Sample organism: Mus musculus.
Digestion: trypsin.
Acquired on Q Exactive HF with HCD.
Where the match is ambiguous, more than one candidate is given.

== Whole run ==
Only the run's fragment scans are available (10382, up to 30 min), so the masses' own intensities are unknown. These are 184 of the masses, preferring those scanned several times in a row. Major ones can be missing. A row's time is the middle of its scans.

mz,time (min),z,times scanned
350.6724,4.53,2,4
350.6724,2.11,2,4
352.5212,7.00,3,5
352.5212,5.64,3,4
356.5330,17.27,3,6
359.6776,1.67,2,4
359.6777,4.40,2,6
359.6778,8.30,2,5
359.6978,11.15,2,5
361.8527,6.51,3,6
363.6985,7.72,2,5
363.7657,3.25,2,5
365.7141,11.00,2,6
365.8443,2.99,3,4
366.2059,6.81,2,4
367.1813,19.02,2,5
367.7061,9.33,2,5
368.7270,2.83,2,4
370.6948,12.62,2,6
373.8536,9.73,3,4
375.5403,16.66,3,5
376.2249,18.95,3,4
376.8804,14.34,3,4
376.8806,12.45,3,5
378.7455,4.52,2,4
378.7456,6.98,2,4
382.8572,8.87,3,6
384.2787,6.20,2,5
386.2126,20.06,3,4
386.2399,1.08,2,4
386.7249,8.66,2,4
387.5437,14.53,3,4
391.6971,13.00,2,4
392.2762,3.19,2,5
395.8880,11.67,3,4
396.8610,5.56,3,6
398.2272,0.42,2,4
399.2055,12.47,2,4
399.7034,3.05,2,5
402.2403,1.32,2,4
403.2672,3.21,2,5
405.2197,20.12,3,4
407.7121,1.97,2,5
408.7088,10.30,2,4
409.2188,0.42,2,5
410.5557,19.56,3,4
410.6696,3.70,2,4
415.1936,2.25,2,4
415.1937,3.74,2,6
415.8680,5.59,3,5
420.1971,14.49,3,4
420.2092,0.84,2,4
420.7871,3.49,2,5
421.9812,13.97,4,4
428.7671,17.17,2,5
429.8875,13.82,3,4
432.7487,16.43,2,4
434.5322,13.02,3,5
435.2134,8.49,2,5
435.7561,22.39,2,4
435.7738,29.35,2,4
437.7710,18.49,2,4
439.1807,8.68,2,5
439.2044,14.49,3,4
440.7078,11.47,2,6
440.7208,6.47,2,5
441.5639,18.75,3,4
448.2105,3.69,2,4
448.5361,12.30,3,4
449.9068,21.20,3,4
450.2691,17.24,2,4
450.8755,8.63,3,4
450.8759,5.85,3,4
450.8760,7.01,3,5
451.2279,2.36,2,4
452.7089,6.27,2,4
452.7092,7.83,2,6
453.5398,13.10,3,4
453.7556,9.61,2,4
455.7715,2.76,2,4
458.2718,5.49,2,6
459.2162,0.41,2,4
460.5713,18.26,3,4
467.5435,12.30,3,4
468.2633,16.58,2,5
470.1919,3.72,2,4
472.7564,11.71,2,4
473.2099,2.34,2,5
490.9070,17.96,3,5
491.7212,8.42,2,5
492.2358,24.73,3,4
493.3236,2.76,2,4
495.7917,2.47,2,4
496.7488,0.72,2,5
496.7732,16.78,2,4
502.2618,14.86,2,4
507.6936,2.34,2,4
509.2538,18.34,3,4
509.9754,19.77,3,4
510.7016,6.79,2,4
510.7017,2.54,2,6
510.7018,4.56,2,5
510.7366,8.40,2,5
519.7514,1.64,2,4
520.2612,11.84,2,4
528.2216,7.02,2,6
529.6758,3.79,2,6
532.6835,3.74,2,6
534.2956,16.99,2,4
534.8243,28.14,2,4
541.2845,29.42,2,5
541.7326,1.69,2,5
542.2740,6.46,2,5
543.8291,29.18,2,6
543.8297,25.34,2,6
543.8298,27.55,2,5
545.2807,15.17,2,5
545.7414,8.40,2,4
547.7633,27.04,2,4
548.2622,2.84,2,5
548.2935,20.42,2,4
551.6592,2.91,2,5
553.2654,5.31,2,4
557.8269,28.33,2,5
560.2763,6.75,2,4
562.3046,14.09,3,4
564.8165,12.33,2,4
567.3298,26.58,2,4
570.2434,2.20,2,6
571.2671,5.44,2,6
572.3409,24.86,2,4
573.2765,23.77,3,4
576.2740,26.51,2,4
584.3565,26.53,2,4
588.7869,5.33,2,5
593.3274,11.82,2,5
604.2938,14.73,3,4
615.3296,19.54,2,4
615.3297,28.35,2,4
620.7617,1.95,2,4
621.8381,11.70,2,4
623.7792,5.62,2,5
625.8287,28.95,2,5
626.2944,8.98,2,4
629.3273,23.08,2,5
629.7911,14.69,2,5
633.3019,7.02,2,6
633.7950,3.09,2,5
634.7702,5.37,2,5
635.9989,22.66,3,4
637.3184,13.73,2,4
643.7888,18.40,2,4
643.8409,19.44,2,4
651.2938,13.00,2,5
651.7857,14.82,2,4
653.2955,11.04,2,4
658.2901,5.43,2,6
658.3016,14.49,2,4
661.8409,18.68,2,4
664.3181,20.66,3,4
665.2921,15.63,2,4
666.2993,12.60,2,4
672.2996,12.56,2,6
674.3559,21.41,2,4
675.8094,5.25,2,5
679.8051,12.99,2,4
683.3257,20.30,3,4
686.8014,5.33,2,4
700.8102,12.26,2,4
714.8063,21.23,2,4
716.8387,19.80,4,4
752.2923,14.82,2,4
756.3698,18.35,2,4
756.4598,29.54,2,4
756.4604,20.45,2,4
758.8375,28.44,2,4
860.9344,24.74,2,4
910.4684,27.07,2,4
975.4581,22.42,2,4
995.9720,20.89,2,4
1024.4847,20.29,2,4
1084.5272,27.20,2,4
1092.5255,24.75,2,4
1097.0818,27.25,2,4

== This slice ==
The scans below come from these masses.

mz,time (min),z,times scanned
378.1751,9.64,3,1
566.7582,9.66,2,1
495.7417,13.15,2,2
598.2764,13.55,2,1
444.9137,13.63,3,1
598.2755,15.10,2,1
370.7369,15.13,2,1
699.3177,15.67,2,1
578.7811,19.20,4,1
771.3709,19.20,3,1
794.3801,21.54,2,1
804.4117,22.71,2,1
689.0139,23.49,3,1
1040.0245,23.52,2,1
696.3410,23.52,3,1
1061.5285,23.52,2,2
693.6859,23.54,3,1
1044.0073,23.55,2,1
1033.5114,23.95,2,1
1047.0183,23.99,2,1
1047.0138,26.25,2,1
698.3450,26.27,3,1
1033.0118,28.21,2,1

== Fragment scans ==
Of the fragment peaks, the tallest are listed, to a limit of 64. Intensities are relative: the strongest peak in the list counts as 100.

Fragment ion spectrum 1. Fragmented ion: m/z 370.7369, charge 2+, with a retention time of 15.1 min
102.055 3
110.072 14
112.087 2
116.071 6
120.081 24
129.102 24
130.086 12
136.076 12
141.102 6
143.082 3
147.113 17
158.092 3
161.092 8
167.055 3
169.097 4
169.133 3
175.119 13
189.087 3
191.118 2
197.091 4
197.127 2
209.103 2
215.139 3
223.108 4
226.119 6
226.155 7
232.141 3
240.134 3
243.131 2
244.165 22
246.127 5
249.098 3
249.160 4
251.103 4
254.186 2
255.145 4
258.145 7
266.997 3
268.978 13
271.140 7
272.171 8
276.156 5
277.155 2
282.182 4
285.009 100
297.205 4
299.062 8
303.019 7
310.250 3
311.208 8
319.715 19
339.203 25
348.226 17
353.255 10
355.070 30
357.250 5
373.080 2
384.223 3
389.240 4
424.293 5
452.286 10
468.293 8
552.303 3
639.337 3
Labelled peaks: 147.113 y1 | 244.165 y2 | 357.250 y3 | 384.223 b4 | 249.160 b5 2+ | 129.102 y1-H2O | 130.086 y1-NH3 | 226.155 y2-H2O
Sequence: SKPALPK, 55% / something else, 45%

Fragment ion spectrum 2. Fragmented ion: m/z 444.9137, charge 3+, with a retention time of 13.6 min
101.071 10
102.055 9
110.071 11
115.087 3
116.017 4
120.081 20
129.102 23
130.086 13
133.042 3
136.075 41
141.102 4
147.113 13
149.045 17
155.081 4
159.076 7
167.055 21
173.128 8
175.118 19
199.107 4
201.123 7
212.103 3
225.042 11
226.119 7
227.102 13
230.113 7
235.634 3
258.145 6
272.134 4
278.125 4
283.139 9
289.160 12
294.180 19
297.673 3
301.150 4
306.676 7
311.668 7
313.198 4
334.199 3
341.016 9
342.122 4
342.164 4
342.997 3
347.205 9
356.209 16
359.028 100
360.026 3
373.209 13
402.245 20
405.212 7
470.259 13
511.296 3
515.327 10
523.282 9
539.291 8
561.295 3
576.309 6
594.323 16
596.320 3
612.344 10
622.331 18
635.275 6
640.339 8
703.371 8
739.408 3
Labelled peaks: 147.113 y1 | 294.180 y2 | 523.282 y4 | 594.323 y5 | 313.198 b2 | 539.291 b4 | 640.339 b5 | 739.408 b6 | 130.086 y1-NH3 | 405.212 y3-NH3 | 576.309 y5-H2O | 622.331 b5-H2O | 311.668 b5-H2O 2+ | 129.102 a1 | 511.296 a4 | 612.344 a5 | 283.139 internal ATQ-H2O | 301.150 internal ATQ | 373.209 internal TVAT | 101.071 immonium Q | 102.055 immonium E | 120.081 immonium F
Sequence: K(+27.99)RPETVATQFK, 55% / (+27.99)-KRPETVATQFK, 25% / something else, 20%

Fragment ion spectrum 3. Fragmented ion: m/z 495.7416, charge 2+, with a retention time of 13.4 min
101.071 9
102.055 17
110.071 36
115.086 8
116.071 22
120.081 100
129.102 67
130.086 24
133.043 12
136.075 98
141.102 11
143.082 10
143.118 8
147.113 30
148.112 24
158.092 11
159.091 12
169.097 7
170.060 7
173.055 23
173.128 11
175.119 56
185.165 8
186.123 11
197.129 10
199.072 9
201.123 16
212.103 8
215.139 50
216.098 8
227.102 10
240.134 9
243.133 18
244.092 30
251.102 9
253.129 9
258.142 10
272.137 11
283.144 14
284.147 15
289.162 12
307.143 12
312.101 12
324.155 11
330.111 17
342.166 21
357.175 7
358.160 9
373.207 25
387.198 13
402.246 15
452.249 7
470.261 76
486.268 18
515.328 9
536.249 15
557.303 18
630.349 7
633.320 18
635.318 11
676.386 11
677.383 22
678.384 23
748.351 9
Labelled peaks: 147.113 y1 | 373.207 y3 | 470.261 y4 | 633.320 y5 | 748.351 y6 | 243.133 b2 | 358.160 b3 | 129.102 y1-H2O | 130.086 y1-NH3 | 258.142 y2-H2O | 452.249 y4-H2O | 215.139 a2 | 324.155 internal PPE | 102.055 immonium E | 136.075 immonium Y
Sequence: LEDYPPEK, 99%

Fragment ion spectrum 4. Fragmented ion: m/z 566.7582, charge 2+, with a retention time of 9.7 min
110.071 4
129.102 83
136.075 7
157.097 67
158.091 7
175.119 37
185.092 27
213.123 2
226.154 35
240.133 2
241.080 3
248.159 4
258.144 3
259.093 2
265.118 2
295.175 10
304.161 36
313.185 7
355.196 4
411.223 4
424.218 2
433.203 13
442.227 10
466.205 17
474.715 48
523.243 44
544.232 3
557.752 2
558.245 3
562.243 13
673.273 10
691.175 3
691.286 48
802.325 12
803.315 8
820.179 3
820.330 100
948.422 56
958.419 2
Labelled peaks: 175.119 y1 | 304.161 y2 | 433.203 y3 | 562.243 y4 | 691.286 y5 | 820.330 y6 | 948.422 y7 | 474.715 y7 2+ | 523.243 y8 2+ | 185.092 b2 | 313.185 b3 | 442.227 b4 | 158.091 y1-NH3 | 544.232 y4-H2O | 673.273 y5-H2O | 802.325 y6-H2O | 466.205 y7-NH3 2+ | 295.175 b3-H2O | 424.218 b4-H2O | 157.097 a2 | 557.752 p-H2O 2+ | 558.245 p-NH3 2+ | 226.154 internal PK | 240.133 internal KE-H2O | 241.080 internal EE-H2O | 258.144 internal KE | 259.093 internal EE | 355.196 internal PKE
Sequence: SPKEEEEER, 99%

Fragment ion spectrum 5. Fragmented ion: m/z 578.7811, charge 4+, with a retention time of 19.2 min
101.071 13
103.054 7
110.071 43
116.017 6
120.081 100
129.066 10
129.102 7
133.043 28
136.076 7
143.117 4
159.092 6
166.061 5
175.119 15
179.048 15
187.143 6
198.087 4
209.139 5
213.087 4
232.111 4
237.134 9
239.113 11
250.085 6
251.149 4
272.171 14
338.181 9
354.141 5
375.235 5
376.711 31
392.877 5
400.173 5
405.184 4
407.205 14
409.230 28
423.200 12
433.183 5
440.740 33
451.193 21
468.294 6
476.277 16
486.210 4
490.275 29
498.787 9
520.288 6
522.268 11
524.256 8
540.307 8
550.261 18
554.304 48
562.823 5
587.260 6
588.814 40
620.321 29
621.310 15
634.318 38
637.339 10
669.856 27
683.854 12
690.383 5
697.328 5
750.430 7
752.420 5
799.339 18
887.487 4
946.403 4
Labelled peaks: 179.048 y1 | 250.085 y2 | 486.210 y4 | 587.260 y5 | 799.339 y7 | 400.173 y7 2+ | 946.403 y8 | 752.420 b7 | 376.711 b7 2+ | 440.740 b8 2+ | 490.275 b9 2+ | 554.304 b10 2+ | 634.318 b11 2+ | 683.854 b12 2+ | 209.139 internal HV-CO | 213.087 internal PD | 237.134 internal HV | 239.113 internal TH | 338.181 internal THV | 354.141 internal DTH | 451.193 internal PDTH | 550.261 internal PDTHV | 101.071 immonium Q | 110.071 immonium H | 120.081 immonium F | 133.043 immonium C(cam)
Sequence: RGGRPLDQVQC(+57.02)VFPDTHVAC(+57.02), 99%

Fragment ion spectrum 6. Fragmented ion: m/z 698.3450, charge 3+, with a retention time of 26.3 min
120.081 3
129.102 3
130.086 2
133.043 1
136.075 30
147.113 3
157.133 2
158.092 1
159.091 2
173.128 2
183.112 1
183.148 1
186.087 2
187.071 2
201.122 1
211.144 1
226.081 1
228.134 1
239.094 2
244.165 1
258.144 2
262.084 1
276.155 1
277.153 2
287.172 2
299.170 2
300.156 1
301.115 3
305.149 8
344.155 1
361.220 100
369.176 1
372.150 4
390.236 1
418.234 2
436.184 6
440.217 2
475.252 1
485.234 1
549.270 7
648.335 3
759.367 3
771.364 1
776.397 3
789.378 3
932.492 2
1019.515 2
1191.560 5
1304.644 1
Labelled peaks: 147.113 y1 | 276.155 y2 | 436.184 y3 | 549.270 y4 | 648.335 y5 | 776.397 y6 | 932.492 y8 | 1019.515 y9 | 1191.560 y11 | 1304.644 y12 | 305.149 b2 | 418.234 b3 | 475.252 b4 | 789.378 b7 | 129.102 y1-H2O | 130.086 y1-NH3 | 258.144 y2-H2O | 759.367 y6-NH3 | 771.364 b7-H2O | 277.153 a2 | 390.236 a3 | 299.170 internal NAL | 300.156 internal IGE | 301.115 internal GEN | 372.150 internal GENA | 133.043 immonium C(cam) | 136.075 immonium Y
Sequence: (+27.99)-LYIGENALGDSGVQVLC(+57.02)EK, 85% / something else, 15%

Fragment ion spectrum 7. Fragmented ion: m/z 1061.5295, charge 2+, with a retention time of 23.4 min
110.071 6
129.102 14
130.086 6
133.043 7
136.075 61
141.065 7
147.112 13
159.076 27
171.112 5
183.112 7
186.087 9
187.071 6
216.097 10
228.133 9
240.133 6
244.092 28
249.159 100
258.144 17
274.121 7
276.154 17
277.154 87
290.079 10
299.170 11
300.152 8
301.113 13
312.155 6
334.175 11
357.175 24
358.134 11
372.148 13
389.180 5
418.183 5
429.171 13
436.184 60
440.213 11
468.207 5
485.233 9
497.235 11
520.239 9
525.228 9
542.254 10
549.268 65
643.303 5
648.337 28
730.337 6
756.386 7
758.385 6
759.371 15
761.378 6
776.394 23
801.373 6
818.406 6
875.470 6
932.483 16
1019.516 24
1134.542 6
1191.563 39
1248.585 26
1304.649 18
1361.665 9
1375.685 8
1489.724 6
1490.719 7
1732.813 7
Against scan 6, the neutral mass is about 29.03 Da heavier. Shared peaks include that scan's y3, y4, y5, y6, y8, y9, y11 and y12. Shifted by that mass: scan 6's b7 to 818.406.
Labelled peaks: 147.112 y1 | 276.154 y2 | 436.184 y3 | 549.268 y4 | 648.337 y5 | 776.394 y6 | 875.470 y7 | 932.483 y8 | 1019.516 y9 | 1134.542 y10 | 1191.563 y11 | 1304.649 y12 | 1375.685 y13 | 1489.724 y14 | 1732.813 y16 | 277.154 b2 | 818.406 b7 | 129.102 y1-H2O | 130.086 y1-NH3 | 258.144 y2-H2O | 758.385 y6-H2O | 759.371 y6-NH3 | 730.337 b6-NH3 | 801.373 b7-NH3 | 249.159 a2 | 171.112 internal IG | 186.087 internal NA | 216.097 internal GE(+57.02)-CO | 228.133 internal VQ | 244.092 internal GE(+57.02) | 274.121 internal LC(+57.02) | 290.079 internal C(+57.02)E | 299.170 internal NAL | 301.113 internal E(+57.02)N | 334.175 internal YIG | 357.175 internal IGE(+57.02) | 358.134 internal GE(+57.02)N | 372.148 internal E(+57.02)NA | 429.171 internal GE(+57.02)NA | 485.233 internal E(+57.02)NAL | 520.239 internal YIGE(+57.02) | 133.043 immonium C(cam) | 136.075 immonium Y | 1490.719 y14 iso1
Sequence: LYIGE(+57.02)NALGDSGVQVLC(+57.02)EK, 75% / something else, 25%

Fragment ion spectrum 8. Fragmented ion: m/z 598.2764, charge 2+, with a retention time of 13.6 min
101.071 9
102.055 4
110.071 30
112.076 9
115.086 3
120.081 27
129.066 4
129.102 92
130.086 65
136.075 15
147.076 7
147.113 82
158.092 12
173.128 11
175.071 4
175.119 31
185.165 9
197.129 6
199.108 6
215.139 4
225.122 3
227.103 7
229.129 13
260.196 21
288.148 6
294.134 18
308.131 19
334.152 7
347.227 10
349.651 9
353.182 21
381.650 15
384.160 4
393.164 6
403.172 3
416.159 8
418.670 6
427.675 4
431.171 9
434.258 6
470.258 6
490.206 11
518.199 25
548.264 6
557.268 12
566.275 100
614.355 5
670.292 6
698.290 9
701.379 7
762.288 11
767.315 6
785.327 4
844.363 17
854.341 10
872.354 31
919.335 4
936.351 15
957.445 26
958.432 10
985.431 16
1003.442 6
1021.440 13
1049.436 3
Labelled peaks: 147.113 y1 | 260.196 y2 | 347.227 y3 | 434.258 y4 | 288.148 b2 | 403.172 b3 | 518.199 b4 | 308.131 b5 2+ | 762.288 b6 | 381.650 b6 2+ | 936.351 b8 | 1049.436 b9 | 129.102 y1-H2O | 130.086 y1-NH3 | 698.290 b6-CH4SO | 785.327 b7-CH4SO | 416.159 b7-H2O 2+ | 872.354 b8-CH4SO | 919.335 b8-NH3 | 985.431 b9-CH4SO | 490.206 a4 | 1021.440 a9 | 566.275 p-CH4SO 2+
Sequence: MRDS(+27.99)PM(+15.99)SSLK, 45% / (+27.99)-MRDSPM(+15.99)SSLK, 25% / something else, 30%

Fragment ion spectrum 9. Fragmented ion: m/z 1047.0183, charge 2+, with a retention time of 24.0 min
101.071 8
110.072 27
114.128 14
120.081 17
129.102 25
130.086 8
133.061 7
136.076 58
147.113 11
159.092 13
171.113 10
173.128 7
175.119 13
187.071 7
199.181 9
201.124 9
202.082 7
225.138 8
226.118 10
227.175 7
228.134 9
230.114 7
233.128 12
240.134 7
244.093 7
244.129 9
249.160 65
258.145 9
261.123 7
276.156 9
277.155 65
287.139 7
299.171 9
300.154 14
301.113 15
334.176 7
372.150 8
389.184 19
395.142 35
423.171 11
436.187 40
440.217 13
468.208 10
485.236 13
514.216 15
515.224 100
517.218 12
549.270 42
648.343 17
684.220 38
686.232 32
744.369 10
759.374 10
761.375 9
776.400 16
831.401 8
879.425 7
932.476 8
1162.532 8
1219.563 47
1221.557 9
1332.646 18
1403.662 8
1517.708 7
The same neutral mass as scan 6, in a different charge state, but 2 min earlier. A modification may sit on another residue here, which would move the fragments between the two sites. Shared peaks include scan 6's y1, y2, y3, y4, y5, y6 and y8.
Labelled peaks: 147.113 y1 | 276.156 y2 | 436.187 y3 | 549.270 y4 | 648.343 y5 | 776.400 y6 | 932.476 y8 | 1162.532 y10 | 1219.563 y11 | 1332.646 y12 | 1403.662 y13 | 1517.708 y14 | 759.374 y14 2+ | 277.155 b2 | 761.375 b7 | 129.102 y1-H2O | 130.086 y1-NH3 | 258.145 y2-H2O | 744.369 b7-NH3 | 249.160 a2 | 171.113 internal IG | 187.071 internal GE | 228.134 internal VQ | 244.093 internal EN | 299.171 internal NAL | 300.154 internal IGE | 301.113 internal GEN | 334.176 internal YIG | 372.150 internal GENA | 101.071 immonium Q | 136.076 immonium Y
Sequence: LYIGENALGDS(+27.99)GVQVLC(+57.02)EK, 85% / something else, 15%

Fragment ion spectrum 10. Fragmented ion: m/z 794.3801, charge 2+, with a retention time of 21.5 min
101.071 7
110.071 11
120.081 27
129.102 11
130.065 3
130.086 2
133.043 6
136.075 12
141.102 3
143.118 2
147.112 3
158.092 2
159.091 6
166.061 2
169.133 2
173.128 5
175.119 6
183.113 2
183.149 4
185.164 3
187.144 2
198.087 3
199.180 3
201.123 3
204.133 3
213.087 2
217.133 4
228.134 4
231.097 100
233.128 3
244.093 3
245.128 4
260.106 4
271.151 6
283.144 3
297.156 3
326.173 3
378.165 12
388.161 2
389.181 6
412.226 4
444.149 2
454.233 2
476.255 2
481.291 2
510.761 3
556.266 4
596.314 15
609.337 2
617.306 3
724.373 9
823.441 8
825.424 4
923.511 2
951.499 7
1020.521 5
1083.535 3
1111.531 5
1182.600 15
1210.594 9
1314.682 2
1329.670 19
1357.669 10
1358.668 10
Labelled peaks: 231.097 y2 | 378.165 y3 | 271.151 b3 | 481.291 b5 | 596.314 b6 | 724.373 b7 | 823.441 b8 | 412.226 b8 2+ | 951.499 b9 | 476.255 b9 2+ | 1111.531 b10 | 556.266 b10 2+ | 1210.594 b11 | 1357.669 b12 | 213.087 y2-H2O | 1083.535 a10 | 1182.600 a11 | 1329.670 a12 | 217.133 internal FP-CO | 228.134 internal QV | 244.093 internal DQ | 245.128 internal FP | 260.106 internal C(+57.02)V | 326.173 internal PLD | 101.071 immonium Q | 120.081 immonium F | 133.043 immonium C(cam) | 1358.668 b12 iso1
Sequence: GGRPLDQVQC(+57.02)VFPD, 99%

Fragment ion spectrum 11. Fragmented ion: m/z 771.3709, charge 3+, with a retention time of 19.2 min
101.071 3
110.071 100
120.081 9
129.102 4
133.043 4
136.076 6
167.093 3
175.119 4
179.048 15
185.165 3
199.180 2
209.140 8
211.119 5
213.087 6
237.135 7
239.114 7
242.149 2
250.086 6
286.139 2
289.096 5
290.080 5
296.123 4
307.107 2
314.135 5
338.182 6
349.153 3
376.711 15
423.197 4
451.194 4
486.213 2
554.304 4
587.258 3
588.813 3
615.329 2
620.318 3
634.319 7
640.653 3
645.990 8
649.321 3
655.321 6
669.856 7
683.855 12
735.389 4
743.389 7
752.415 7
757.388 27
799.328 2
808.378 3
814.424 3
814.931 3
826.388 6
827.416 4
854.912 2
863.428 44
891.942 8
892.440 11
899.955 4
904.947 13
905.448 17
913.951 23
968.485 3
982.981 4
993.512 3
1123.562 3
Same neutral mass as scan 5, in a different charge state and at about the same time. Recurring here: scan 5's b7 2+, b10 2+, b11 2+, b12 2+, y1, y2, y4 and y5.
Labelled peaks: 179.048 y1 | 250.086 y2 | 349.153 y3 | 486.213 y4 | 587.258 y5 | 752.415 b7 | 376.711 b7 2+ | 554.304 b10 2+ | 634.319 b11 2+ | 683.855 b12 2+ | 757.388 b13 2+ | 863.428 b15 2+ | 913.951 b16 2+ | 735.389 b7-NH3 | 854.912 b15-NH3 2+ | 904.947 b16-H2O 2+ | 209.140 internal HV-CO | 211.119 internal TH-CO | 213.087 internal PD | 237.135 internal HV | 239.114 internal TH | 289.096 internal QC(+57.02) | 296.123 internal PDT-H2O | 314.135 internal PDT | 338.182 internal THV | 451.194 internal PDTH | 101.071 immonium Q | 110.071 immonium H | 120.081 immonium F | 133.043 immonium C(cam) | 905.448 b16-H2O 2+ iso1
Sequence: RGGRPLDQVQC(+57.02)VFPDTHVAC(+57.02), 99%

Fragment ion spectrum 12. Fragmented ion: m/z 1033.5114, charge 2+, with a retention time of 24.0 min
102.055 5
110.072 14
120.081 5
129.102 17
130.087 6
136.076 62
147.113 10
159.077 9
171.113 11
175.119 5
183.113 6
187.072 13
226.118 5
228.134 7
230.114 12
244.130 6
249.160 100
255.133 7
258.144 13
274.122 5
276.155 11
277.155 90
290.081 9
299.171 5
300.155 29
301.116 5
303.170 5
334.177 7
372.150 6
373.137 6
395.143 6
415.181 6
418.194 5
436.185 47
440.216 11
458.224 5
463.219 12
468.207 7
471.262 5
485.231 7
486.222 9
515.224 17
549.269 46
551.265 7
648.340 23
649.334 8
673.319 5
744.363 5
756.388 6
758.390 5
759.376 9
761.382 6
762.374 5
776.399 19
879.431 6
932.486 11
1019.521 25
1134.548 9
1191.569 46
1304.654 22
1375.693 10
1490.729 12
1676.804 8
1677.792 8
Relative to scan 6, this peptide measures about 27.00 Da lighter. Recurring here: that scan's y1, y2, y3, y4, y5, y6, y9 and y12. Shifted by that mass: that scan's b7 to 762.374.
Labelled peaks: 147.113 y1 | 276.155 y2 | 436.185 y3 | 549.269 y4 | 648.340 y5 | 776.399 y6 | 1019.521 y9 | 1304.654 y12 | 1375.693 y13 | 1490.729 y14 | 1676.804 y16 | 277.155 b2 | 762.374 b7 | 932.486 b9 | 1134.548 b11 | 1191.569 b12 | 129.102 y1-H2O | 130.087 y1-NH3 | 258.144 y2-H2O | 758.390 y6-H2O | 759.376 y6-NH3 | 673.319 b6-H2O | 744.363 b7-H2O | 249.160 a2 | 159.077 internal GE-CO | 171.113 internal IG | 187.072 internal GE | 226.118 internal SGV-H2O | 228.134 internal VQ | 244.130 internal SGV | 274.122 internal LC(+57.02) | 290.081 internal C(+57.02)E | 300.155 internal IGE | 334.177 internal YIG | 373.137 internal GEN(+0.98)A | 415.181 internal IGEN(+0.98) | 463.219 internal YIGE | 102.055 immonium E | 136.076 immonium Y
Sequence: LYIGEN(+0.98)ALGDSGVQVLC(+57.02)EK, 95%

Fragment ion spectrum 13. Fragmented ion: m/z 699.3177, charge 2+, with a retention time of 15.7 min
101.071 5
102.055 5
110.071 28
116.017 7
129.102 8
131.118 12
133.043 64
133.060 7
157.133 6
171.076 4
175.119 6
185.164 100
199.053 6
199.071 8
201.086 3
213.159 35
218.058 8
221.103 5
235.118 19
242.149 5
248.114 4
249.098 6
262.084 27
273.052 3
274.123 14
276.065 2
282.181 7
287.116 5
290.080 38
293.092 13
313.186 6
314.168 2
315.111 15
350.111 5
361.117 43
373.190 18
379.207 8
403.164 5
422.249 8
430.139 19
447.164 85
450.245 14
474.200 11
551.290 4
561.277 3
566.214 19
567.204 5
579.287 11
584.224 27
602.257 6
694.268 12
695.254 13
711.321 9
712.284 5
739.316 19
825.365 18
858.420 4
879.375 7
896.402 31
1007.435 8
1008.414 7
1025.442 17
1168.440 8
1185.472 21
Labelled peaks: 133.060 y1 | 293.092 y2 | 350.111 y3 | 447.164 y4 | 584.224 y5 | 712.284 y6 | 825.365 y7 | 896.402 y8 | 1025.442 y9 | 1185.472 y10 | 213.159 b2 | 373.190 b3 | 276.065 y2-NH3 | 430.139 y4-NH3 | 695.254 y6-NH3 | 879.375 y8-NH3 | 1007.435 y9-H2O | 1008.414 y9-NH3 | 1168.440 y10-NH3 | 185.164 a2 | 201.086 internal EA | 218.058 internal GC(+57.02) | 235.118 internal HP | 242.149 internal LQ | 262.084 internal C(+57.02)E-CO | 274.123 internal LC(+57.02) | 290.080 internal C(+57.02)E | 313.186 internal ALQ | 314.168 internal EAL | 315.111 internal PGC(+57.02) | 361.117 internal C(+57.02)EA | 379.207 internal LQH | 403.164 internal LC(+57.02)E | 450.245 internal ALQH | 474.200 internal LC(+57.02)EA | 101.071 immonium Q | 102.055 immonium E | 110.071 immonium H | 133.043 immonium C(cam)
Sequence: VLC(+57.02)EALQHPGC(+57.02)N, 99%

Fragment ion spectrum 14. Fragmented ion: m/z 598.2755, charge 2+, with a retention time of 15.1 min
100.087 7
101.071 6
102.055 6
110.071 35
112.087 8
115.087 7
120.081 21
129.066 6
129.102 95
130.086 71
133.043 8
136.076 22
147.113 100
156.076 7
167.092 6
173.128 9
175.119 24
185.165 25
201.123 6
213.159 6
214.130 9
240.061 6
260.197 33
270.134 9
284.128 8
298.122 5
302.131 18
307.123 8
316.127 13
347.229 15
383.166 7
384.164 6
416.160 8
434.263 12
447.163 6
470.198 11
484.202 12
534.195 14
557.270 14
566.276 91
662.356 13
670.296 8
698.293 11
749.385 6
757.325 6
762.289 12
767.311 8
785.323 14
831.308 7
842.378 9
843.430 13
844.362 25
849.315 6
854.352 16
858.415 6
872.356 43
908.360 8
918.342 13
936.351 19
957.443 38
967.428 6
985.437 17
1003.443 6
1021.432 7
Labelled peaks: 147.113 y1 | 260.197 y2 | 347.229 y3 | 434.263 y4 | 662.356 y6 | 749.385 y7 | 447.163 b3 | 534.195 b4 | 316.127 b5 2+ | 762.289 b6 | 849.315 b7 | 936.351 b8 | 129.102 y1-H2O | 130.086 y1-NH3 | 383.166 b3-CH4SO | 470.198 b4-CH4SO | 307.123 b5-H2O 2+ | 698.293 b6-CH4SO | 785.323 b7-CH4SO | 831.308 b7-H2O | 416.160 b7-H2O 2+ | 872.356 b8-CH4SO | 918.342 b8-H2O | 985.437 b9-CH4SO | 908.360 a8 | 566.276 p-CH4SO 2+ | 112.087 immonium R-NH3
Sequence: (+27.99)-M(+15.99)RDSPMSSLK, 85% / something else, 15%

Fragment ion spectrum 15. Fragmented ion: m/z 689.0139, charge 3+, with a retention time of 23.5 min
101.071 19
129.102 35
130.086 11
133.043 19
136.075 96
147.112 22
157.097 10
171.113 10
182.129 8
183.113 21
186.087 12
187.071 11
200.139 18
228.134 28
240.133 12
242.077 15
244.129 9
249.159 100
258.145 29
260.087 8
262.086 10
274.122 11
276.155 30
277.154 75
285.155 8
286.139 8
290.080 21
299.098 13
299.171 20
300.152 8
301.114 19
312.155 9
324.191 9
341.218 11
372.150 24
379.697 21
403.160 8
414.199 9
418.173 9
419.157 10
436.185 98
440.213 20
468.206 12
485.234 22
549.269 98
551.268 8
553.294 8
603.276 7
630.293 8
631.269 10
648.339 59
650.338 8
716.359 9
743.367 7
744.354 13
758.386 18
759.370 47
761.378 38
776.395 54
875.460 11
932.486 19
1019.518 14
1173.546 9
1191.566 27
Relative to scan 12, this peptide measures about 0.99 Da lighter. Shared peaks include scan 12's b2, y1, y2, y3, y4, y5, y6 and y9. Shifted by that mass: that scan's b7 to 761.378.
Labelled peaks: 147.112 y1 | 276.155 y2 | 436.185 y3 | 549.269 y4 | 648.339 y5 | 776.395 y6 | 875.460 y7 | 932.486 y8 | 1019.518 y9 | 1191.566 y11 | 277.154 b2 | 761.378 b7 | 129.102 y1-H2O | 130.086 y1-NH3 | 258.145 y2-H2O | 418.173 y3-H2O | 419.157 y3-NH3 | 758.386 y6-H2O | 759.370 y6-NH3 | 379.697 y6-H2O 2+ | 743.367 b7-H2O | 744.354 b7-NH3 | 1173.546 b12-NH3 | 249.159 a2 | 157.097 internal GV | 171.113 internal IG | 186.087 internal NA | 187.071 internal GE | 200.139 internal VQ-CO | 228.134 internal VQ | 242.077 internal GDS-H2O | 244.129 internal SGV | 260.087 internal GDS | 262.086 internal C(+57.02)E-CO | 274.122 internal LC(+57.02) | 285.155 internal GVQ | 286.139 internal LGD | 290.080 internal C(+57.02)E | 299.171 internal NAL | 301.114 internal GEN | 341.218 internal QVL | 372.150 internal GENA | 403.160 internal LC(+57.02)E | 414.199 internal IGEN | 101.071 immonium Q | 133.043 immonium C(cam) | 136.075 immonium Y
Sequence: LYIGENALGDSGVQVLC(+57.02)EK, 99%

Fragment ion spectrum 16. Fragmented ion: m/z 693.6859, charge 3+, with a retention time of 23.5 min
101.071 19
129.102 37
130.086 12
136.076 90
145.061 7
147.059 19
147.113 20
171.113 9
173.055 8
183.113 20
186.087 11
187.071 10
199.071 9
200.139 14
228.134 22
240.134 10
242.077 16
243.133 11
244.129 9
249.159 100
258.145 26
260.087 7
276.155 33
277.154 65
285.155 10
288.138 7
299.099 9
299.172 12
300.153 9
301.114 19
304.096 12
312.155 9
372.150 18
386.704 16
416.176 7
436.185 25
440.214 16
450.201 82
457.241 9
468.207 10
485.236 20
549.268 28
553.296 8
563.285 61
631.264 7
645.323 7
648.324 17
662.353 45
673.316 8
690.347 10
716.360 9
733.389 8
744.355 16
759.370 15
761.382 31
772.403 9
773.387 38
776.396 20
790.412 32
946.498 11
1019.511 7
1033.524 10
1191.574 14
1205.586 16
Against scan 15, the neutral mass is about 14.02 Da heavier. The peaks in common include scan 15's b2, b7, y1 and y2. Shifted by that mass: that scan's y3 to 450.201, y4 to 563.285, y5 to 662.353, y6 to 790.412, y8 to 946.498.
Labelled peaks: 147.113 y1 | 276.155 y2 | 450.201 y3 | 563.285 y4 | 662.353 y5 | 790.412 y6 | 946.498 y8 | 1033.524 y9 | 1205.586 y11 | 277.154 b2 | 690.347 b6 | 761.382 b7 | 129.102 y1-H2O | 130.086 y1-NH3 | 258.145 y2-H2O | 645.323 y5-NH3 | 772.403 y6-H2O | 773.387 y6-NH3 | 386.704 y6-H2O 2+ | 673.316 b6-NH3 | 744.355 b7-NH3 | 249.159 a2 | 733.389 a7 | 145.061 internal SG | 171.113 internal IG | 173.055 internal GD | 186.087 internal NA | 187.071 internal GE | 200.139 internal VQ-CO | 228.134 internal VQ | 242.077 internal GDS-H2O | 244.129 internal SGV | 260.087 internal GDS | 285.155 internal GVQ | 288.138 internal LC(+71.04) | 299.172 internal NAL | 300.153 internal IGE | 301.114 internal GEN | 304.096 internal C(+71.04)E | 372.150 internal GENA | 101.071 immonium Q | 136.076 immonium Y
Sequence: LYIGENALGDSGVQVLC(+71.04)EK, 90%

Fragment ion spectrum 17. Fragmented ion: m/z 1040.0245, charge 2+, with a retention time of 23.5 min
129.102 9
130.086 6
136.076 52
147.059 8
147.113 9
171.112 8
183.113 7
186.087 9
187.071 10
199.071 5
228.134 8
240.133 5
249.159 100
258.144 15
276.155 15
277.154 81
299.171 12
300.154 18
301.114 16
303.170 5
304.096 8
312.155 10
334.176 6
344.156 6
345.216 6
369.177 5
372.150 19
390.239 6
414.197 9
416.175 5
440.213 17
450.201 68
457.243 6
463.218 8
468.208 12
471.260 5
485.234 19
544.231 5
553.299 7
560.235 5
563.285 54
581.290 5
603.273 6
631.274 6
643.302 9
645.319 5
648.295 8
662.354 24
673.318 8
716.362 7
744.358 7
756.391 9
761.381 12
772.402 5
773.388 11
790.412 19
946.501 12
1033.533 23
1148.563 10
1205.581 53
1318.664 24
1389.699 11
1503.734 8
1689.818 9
Same neutral mass as scan 16, in a different charge state and at about the same time. The peaks in common include scan 16's y2, y3, y4, y5, y6, y8, y9 and y11.
Labelled peaks: 147.113 y1 | 276.155 y2 | 450.201 y3 | 563.285 y4 | 662.354 y5 | 790.412 y6 | 946.501 y8 | 1033.533 y9 | 1148.563 y10 | 1205.581 y11 | 1318.664 y12 | 1389.699 y13 | 1503.734 y14 | 1689.818 y16 | 277.154 b2 | 390.239 b3 | 761.381 b7 | 129.102 y1-H2O | 130.086 y1-NH3 | 258.144 y2-H2O | 772.402 y6-H2O | 773.388 y6-NH3 | 673.318 b6-NH3 | 744.358 b7-NH3 | 249.159 a2 | 171.112 internal IG | 186.087 internal NA | 187.071 internal GE | 228.134 internal VQ | 299.171 internal NAL | 300.154 internal IGE | 301.114 internal GEN | 304.096 internal C(+71.04)E | 334.176 internal YIG | 372.150 internal GENA | 414.197 internal IGEN | 463.218 internal YIGE | 136.076 immonium Y
Sequence: LYIGENALGDSGVQVLC(+71.04)EK, 90%

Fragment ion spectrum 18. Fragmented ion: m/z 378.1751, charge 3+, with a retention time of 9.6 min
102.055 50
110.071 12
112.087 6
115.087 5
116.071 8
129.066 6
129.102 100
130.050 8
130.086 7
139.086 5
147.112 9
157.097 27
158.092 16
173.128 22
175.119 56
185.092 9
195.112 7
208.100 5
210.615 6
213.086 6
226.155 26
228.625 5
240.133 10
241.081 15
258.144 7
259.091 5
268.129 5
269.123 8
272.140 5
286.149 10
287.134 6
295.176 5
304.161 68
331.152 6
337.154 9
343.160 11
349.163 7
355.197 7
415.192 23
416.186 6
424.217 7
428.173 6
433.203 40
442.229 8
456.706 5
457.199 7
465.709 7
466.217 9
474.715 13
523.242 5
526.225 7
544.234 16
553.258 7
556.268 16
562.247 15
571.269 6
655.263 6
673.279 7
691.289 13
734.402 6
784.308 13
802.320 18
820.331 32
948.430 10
The same neutral mass as scan 4, in a different charge state and at about the same time. Recurring here: scan 4's y2, y3, y4, y5, y6, y7, y7 2+ and y8 2+.
Labelled peaks: 175.119 y1 | 304.161 y2 | 433.203 y3 | 562.247 y4 | 691.289 y5 | 820.331 y6 | 948.430 y7 | 474.715 y7 2+ | 523.242 y8 2+ | 349.163 y8 3+ | 185.092 b2 | 157.097 b3 2+ | 442.229 b4 | 571.269 b5 | 158.092 y1-NH3 | 286.149 y2-H2O | 287.134 y2-NH3 | 415.192 y3-H2O | 208.100 y3-H2O 2+ | 544.234 y4-H2O | 673.279 y5-H2O | 802.320 y6-H2O | 465.709 y7-H2O 2+ | 295.176 b3-H2O | 424.217 b4-H2O | 553.258 b5-H2O | 226.155 internal PK | 240.133 internal KE-H2O | 241.081 internal EE-H2O | 258.144 internal KE | 259.091 internal EE | 355.197 internal PKE | 102.055 immonium E | 112.087 immonium R-NH3
Sequence: SPKEEEEER, 99%

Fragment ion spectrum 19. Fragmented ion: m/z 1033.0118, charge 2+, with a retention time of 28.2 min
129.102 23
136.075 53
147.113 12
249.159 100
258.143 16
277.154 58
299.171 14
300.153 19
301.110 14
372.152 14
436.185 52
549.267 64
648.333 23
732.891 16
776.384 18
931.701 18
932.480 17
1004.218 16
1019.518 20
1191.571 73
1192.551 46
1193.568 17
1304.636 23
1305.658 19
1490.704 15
Same neutral mass as scan 15, in a different charge state, but 5 min later. Shared peaks include that scan's y1, y3, y4, y5, y6, y8, y9 and y11.
Labelled peaks: 147.113 y1 | 436.185 y3 | 549.267 y4 | 648.333 y5 | 776.384 y6 | 932.480 y8 | 1019.518 y9 | 1191.571 y11 | 1304.636 y12 | 277.154 b2 | 129.102 y1-H2O | 258.143 y2-H2O | 249.159 a2 | 299.171 internal NAL | 300.153 internal IGE | 372.152 internal GENA | 136.075 immonium Y
Sequence: LYIGENALGDSGVQVLC(+57.02)EK, 99%

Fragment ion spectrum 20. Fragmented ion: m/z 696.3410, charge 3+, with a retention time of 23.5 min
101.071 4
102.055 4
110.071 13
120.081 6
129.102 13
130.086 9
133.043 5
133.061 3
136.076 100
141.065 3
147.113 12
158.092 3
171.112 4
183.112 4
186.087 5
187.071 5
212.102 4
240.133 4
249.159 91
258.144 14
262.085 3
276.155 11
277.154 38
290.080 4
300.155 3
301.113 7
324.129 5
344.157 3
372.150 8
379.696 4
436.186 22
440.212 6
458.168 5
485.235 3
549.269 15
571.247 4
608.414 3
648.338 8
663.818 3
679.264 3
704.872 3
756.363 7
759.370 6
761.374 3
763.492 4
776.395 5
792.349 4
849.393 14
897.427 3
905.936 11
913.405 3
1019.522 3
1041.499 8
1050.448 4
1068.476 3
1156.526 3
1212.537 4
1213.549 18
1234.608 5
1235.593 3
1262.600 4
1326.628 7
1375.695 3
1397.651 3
Against scan 15, this peptide measures about 21.98 Da heavier. Recurring here: that scan's b7, y1, y2, y3, y4, y5, y6 and y9. Shifted by that mass: scan 15's y11 to 1213.549.
Labelled peaks: 147.113 y1 | 276.155 y2 | 436.186 y3 | 549.269 y4 | 648.338 y5 | 776.395 y6 | 1019.522 y9 | 1156.526 y10 | 1213.549 y11 | 1326.628 y12 | 663.818 y12 2+ | 1397.651 y13 | 756.363 y14 2+ | 849.393 y16 2+ | 905.936 y17 2+ | 277.154 b2 | 761.374 b7 | 1212.537 b12 | 129.102 y1-H2O | 130.086 y1-NH3 | 258.144 y2-H2O | 759.370 y6-NH3 | 379.696 y6-H2O 2+ | 897.427 y17-NH3 2+ | 249.159 a2 | 158.092 internal NA-CO | 171.112 internal IG | 186.087 internal NA | 187.071 internal GE | 262.085 internal C(+57.02)E-CO | 290.080 internal C(+57.02)E | 300.155 internal IGE | 301.113 internal GEN | 372.150 internal GENA | 101.071 immonium Q | 102.055 immonium E | 133.043 immonium C(cam) | 136.076 immonium Y
Sequence: LYIGENALGDSGVQVLC(+57.02)EK with a sodium ion in place of a proton (+21.982 Da); the site is not settled, 90%

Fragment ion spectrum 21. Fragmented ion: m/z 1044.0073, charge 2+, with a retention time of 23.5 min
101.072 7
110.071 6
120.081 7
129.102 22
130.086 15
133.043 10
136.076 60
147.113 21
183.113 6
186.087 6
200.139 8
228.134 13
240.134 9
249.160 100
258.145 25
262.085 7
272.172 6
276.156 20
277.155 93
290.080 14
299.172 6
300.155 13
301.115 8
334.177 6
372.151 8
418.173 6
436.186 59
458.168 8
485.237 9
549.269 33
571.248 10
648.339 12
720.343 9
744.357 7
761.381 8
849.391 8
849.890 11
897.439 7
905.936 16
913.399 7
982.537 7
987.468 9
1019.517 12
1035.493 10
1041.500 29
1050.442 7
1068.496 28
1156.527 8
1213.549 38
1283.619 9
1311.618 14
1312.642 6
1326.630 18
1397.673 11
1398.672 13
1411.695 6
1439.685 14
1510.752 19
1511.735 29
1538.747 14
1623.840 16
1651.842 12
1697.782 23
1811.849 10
The same neutral mass as scan 20, at another charge and at about the same time. Shared peaks include scan 20's y5, y9, y10, y11, y12, y13, y16 2+ and y17 2+.
Labelled peaks: 147.113 y1 | 276.156 y2 | 436.186 y3 | 549.269 y4 | 648.339 y5 | 1019.517 y9 | 1156.527 y10 | 1213.549 y11 | 1326.630 y12 | 1397.673 y13 | 1697.782 y16 | 849.391 y16 2+ | 905.936 y17 2+ | 987.468 y18 2+ | 277.155 b2 | 761.381 b7 | 1068.496 b10 | 1311.618 b13 | 1439.685 b14 | 1538.747 b15 | 1651.842 b16 | 1811.849 b17 | 129.102 y1-H2O | 130.086 y1-NH3 | 258.145 y2-H2O | 418.173 y3-H2O | 744.357 b7-NH3 | 249.160 a2 | 1283.619 a13 | 1510.752 a15 | 1623.840 a16 | 1035.493 p-NH3 2+ | 186.087 internal NA | 200.139 internal VQ-CO | 228.134 internal VQ | 262.085 internal C(+57.02)E-CO | 290.080 internal C(+57.02)E | 299.172 internal NAL | 300.155 internal IGE | 301.115 internal GEN | 334.177 internal YIG | 372.151 internal GENA | 101.072 immonium Q | 133.043 immonium C(cam) | 136.076 immonium Y | 849.890 y16 2+ iso1 | 1398.672 y13 iso1
Sequence: LYIGENALGDSGVQVLC(+57.02)EK with a sodium ion in place of a proton (+21.982 Da) (unlocalised), 90%

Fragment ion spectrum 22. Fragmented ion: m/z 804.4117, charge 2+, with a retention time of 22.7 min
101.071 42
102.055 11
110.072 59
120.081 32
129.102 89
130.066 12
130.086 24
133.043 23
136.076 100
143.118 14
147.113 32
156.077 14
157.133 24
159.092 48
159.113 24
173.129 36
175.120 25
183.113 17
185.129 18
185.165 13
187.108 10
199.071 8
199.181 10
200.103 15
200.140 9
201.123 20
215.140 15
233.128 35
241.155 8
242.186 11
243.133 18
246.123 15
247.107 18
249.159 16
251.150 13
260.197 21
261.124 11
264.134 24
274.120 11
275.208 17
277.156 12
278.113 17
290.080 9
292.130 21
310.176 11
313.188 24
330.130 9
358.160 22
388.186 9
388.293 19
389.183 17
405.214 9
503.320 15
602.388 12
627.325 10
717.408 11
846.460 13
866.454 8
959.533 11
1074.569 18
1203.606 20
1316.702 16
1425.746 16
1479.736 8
Labelled peaks: 147.113 y1 | 275.208 y2 | 388.293 y3 | 503.320 y4 | 602.388 y5 | 717.408 y6 | 846.460 y7 | 959.533 y8 | 1074.569 y9 | 1203.606 y10 | 1316.702 y11 | 292.130 b2 | 405.214 b3 | 129.102 y1-H2O | 130.086 y1-NH3 | 274.120 b2-H2O | 388.186 b3-NH3 | 101.071 a1 | 264.134 a2 | 330.130 internal DVD | 358.160 internal LED | 102.055 immonium E | 136.076 immonium Y
Sequence: QYLEDLEDVDLKK, 99%

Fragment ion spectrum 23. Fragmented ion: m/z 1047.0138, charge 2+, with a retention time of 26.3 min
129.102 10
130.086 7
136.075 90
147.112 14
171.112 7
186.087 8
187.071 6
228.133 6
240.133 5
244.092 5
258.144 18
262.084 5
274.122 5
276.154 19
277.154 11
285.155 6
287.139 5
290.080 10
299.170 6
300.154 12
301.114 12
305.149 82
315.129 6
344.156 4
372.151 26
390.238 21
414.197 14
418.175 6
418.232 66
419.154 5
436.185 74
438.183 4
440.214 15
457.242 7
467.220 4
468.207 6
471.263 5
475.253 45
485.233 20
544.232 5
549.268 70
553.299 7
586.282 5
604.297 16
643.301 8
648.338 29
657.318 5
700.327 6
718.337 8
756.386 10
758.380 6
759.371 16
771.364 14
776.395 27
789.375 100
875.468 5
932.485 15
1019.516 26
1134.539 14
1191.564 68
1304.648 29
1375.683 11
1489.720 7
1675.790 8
Same neutral mass as scan 6, in a different charge state and at about the same time. The peaks in common include scan 6's y3, y4, y5, y6, y8, y9, y11 and y12.
Labelled peaks: 147.112 y1 | 276.154 y2 | 436.185 y3 | 549.268 y4 | 648.338 y5 | 776.395 y6 | 875.468 y7 | 932.485 y8 | 1019.516 y9 | 1134.539 y10 | 1191.564 y11 | 1304.648 y12 | 1375.683 y13 | 1489.720 y14 | 1675.790 y16 | 305.149 b2 | 418.232 b3 | 475.253 b4 | 604.297 b5 | 718.337 b6 | 789.375 b7 | 129.102 y1-H2O | 130.086 y1-NH3 | 258.144 y2-H2O | 418.175 y3-H2O | 419.154 y3-NH3 | 758.380 y6-H2O | 759.371 y6-NH3 | 287.139 b2-H2O | 457.242 b4-H2O | 586.282 b5-H2O | 700.327 b6-H2O | 771.364 b7-H2O | 277.154 a2 | 390.238 a3 | 171.112 internal IG | 186.087 internal NA | 187.071 internal GE | 228.133 internal VQ | 244.092 internal EN | 262.084 internal C(+57.02)E-CO | 274.122 internal LC(+57.02) | 285.155 internal GVQ | 290.080 internal C(+57.02)E | 299.170 internal NAL | 300.154 internal IGE | 301.114 internal GEN | 315.129 internal ENA | 372.151 internal GENA | 414.197 internal IGEN | 136.075 immonium Y
Sequence: (+27.99)-LYIGENALGDSGVQVLC(+57.02)EK, 85% / something else, 15%

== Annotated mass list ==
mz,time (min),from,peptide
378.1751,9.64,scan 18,SPKEEEEER
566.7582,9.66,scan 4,SPKEEEEER
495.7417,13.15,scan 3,LEDYPPEK
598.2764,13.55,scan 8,MRDS(+27.99)PM(+15.99)SSLK (only a guess)
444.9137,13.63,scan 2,K(+27.99)RPETVATQFK (uncertain)
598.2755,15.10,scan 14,(+27.99)-M(+15.99)RDSPMSSLK
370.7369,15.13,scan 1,SKPALPK (uncertain)
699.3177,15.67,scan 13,VLC(+57.02)EALQHPGC(+57.02)N
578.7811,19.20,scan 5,RGGRPLDQVQC(+57.02)VFPDTHVAC(+57.02)
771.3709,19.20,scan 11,RGGRPLDQVQC(+57.02)VFPDTHVAC(+57.02)
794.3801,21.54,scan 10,GGRPLDQVQC(+57.02)VFPD
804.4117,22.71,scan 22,QYLEDLEDVDLKK
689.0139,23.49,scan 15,LYIGENALGDSGVQVLC(+57.02)EK
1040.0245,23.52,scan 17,LYIGENALGDSGVQVLC(+71.04)EK
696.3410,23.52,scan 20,LYIGENALGDSGVQVLC(+57.02)EK with a sodium ion in place of a proton (+21.982 Da); the site is not settled
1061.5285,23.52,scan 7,LYIGE(+57.02)NALGDSGVQVLC(+57.02)EK (uncertain)
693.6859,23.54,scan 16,LYIGENALGDSGVQVLC(+71.04)EK
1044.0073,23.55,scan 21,LYIGENALGDSGVQVLC(+57.02)EK with a sodium ion in place of a proton (+21.982 Da); the site is not settled
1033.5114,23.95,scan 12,LYIGEN(+0.98)ALGDSGVQVLC(+57.02)EK
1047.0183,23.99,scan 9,LYIGENALGDS(+27.99)GVQVLC(+57.02)EK
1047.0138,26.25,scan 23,(+27.99)-LYIGENALGDSGVQVLC(+57.02)EK
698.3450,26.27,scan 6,(+27.99)-LYIGENALGDSGVQVLC(+57.02)EK
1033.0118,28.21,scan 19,LYIGENALGDSGVQVLC(+57.02)EK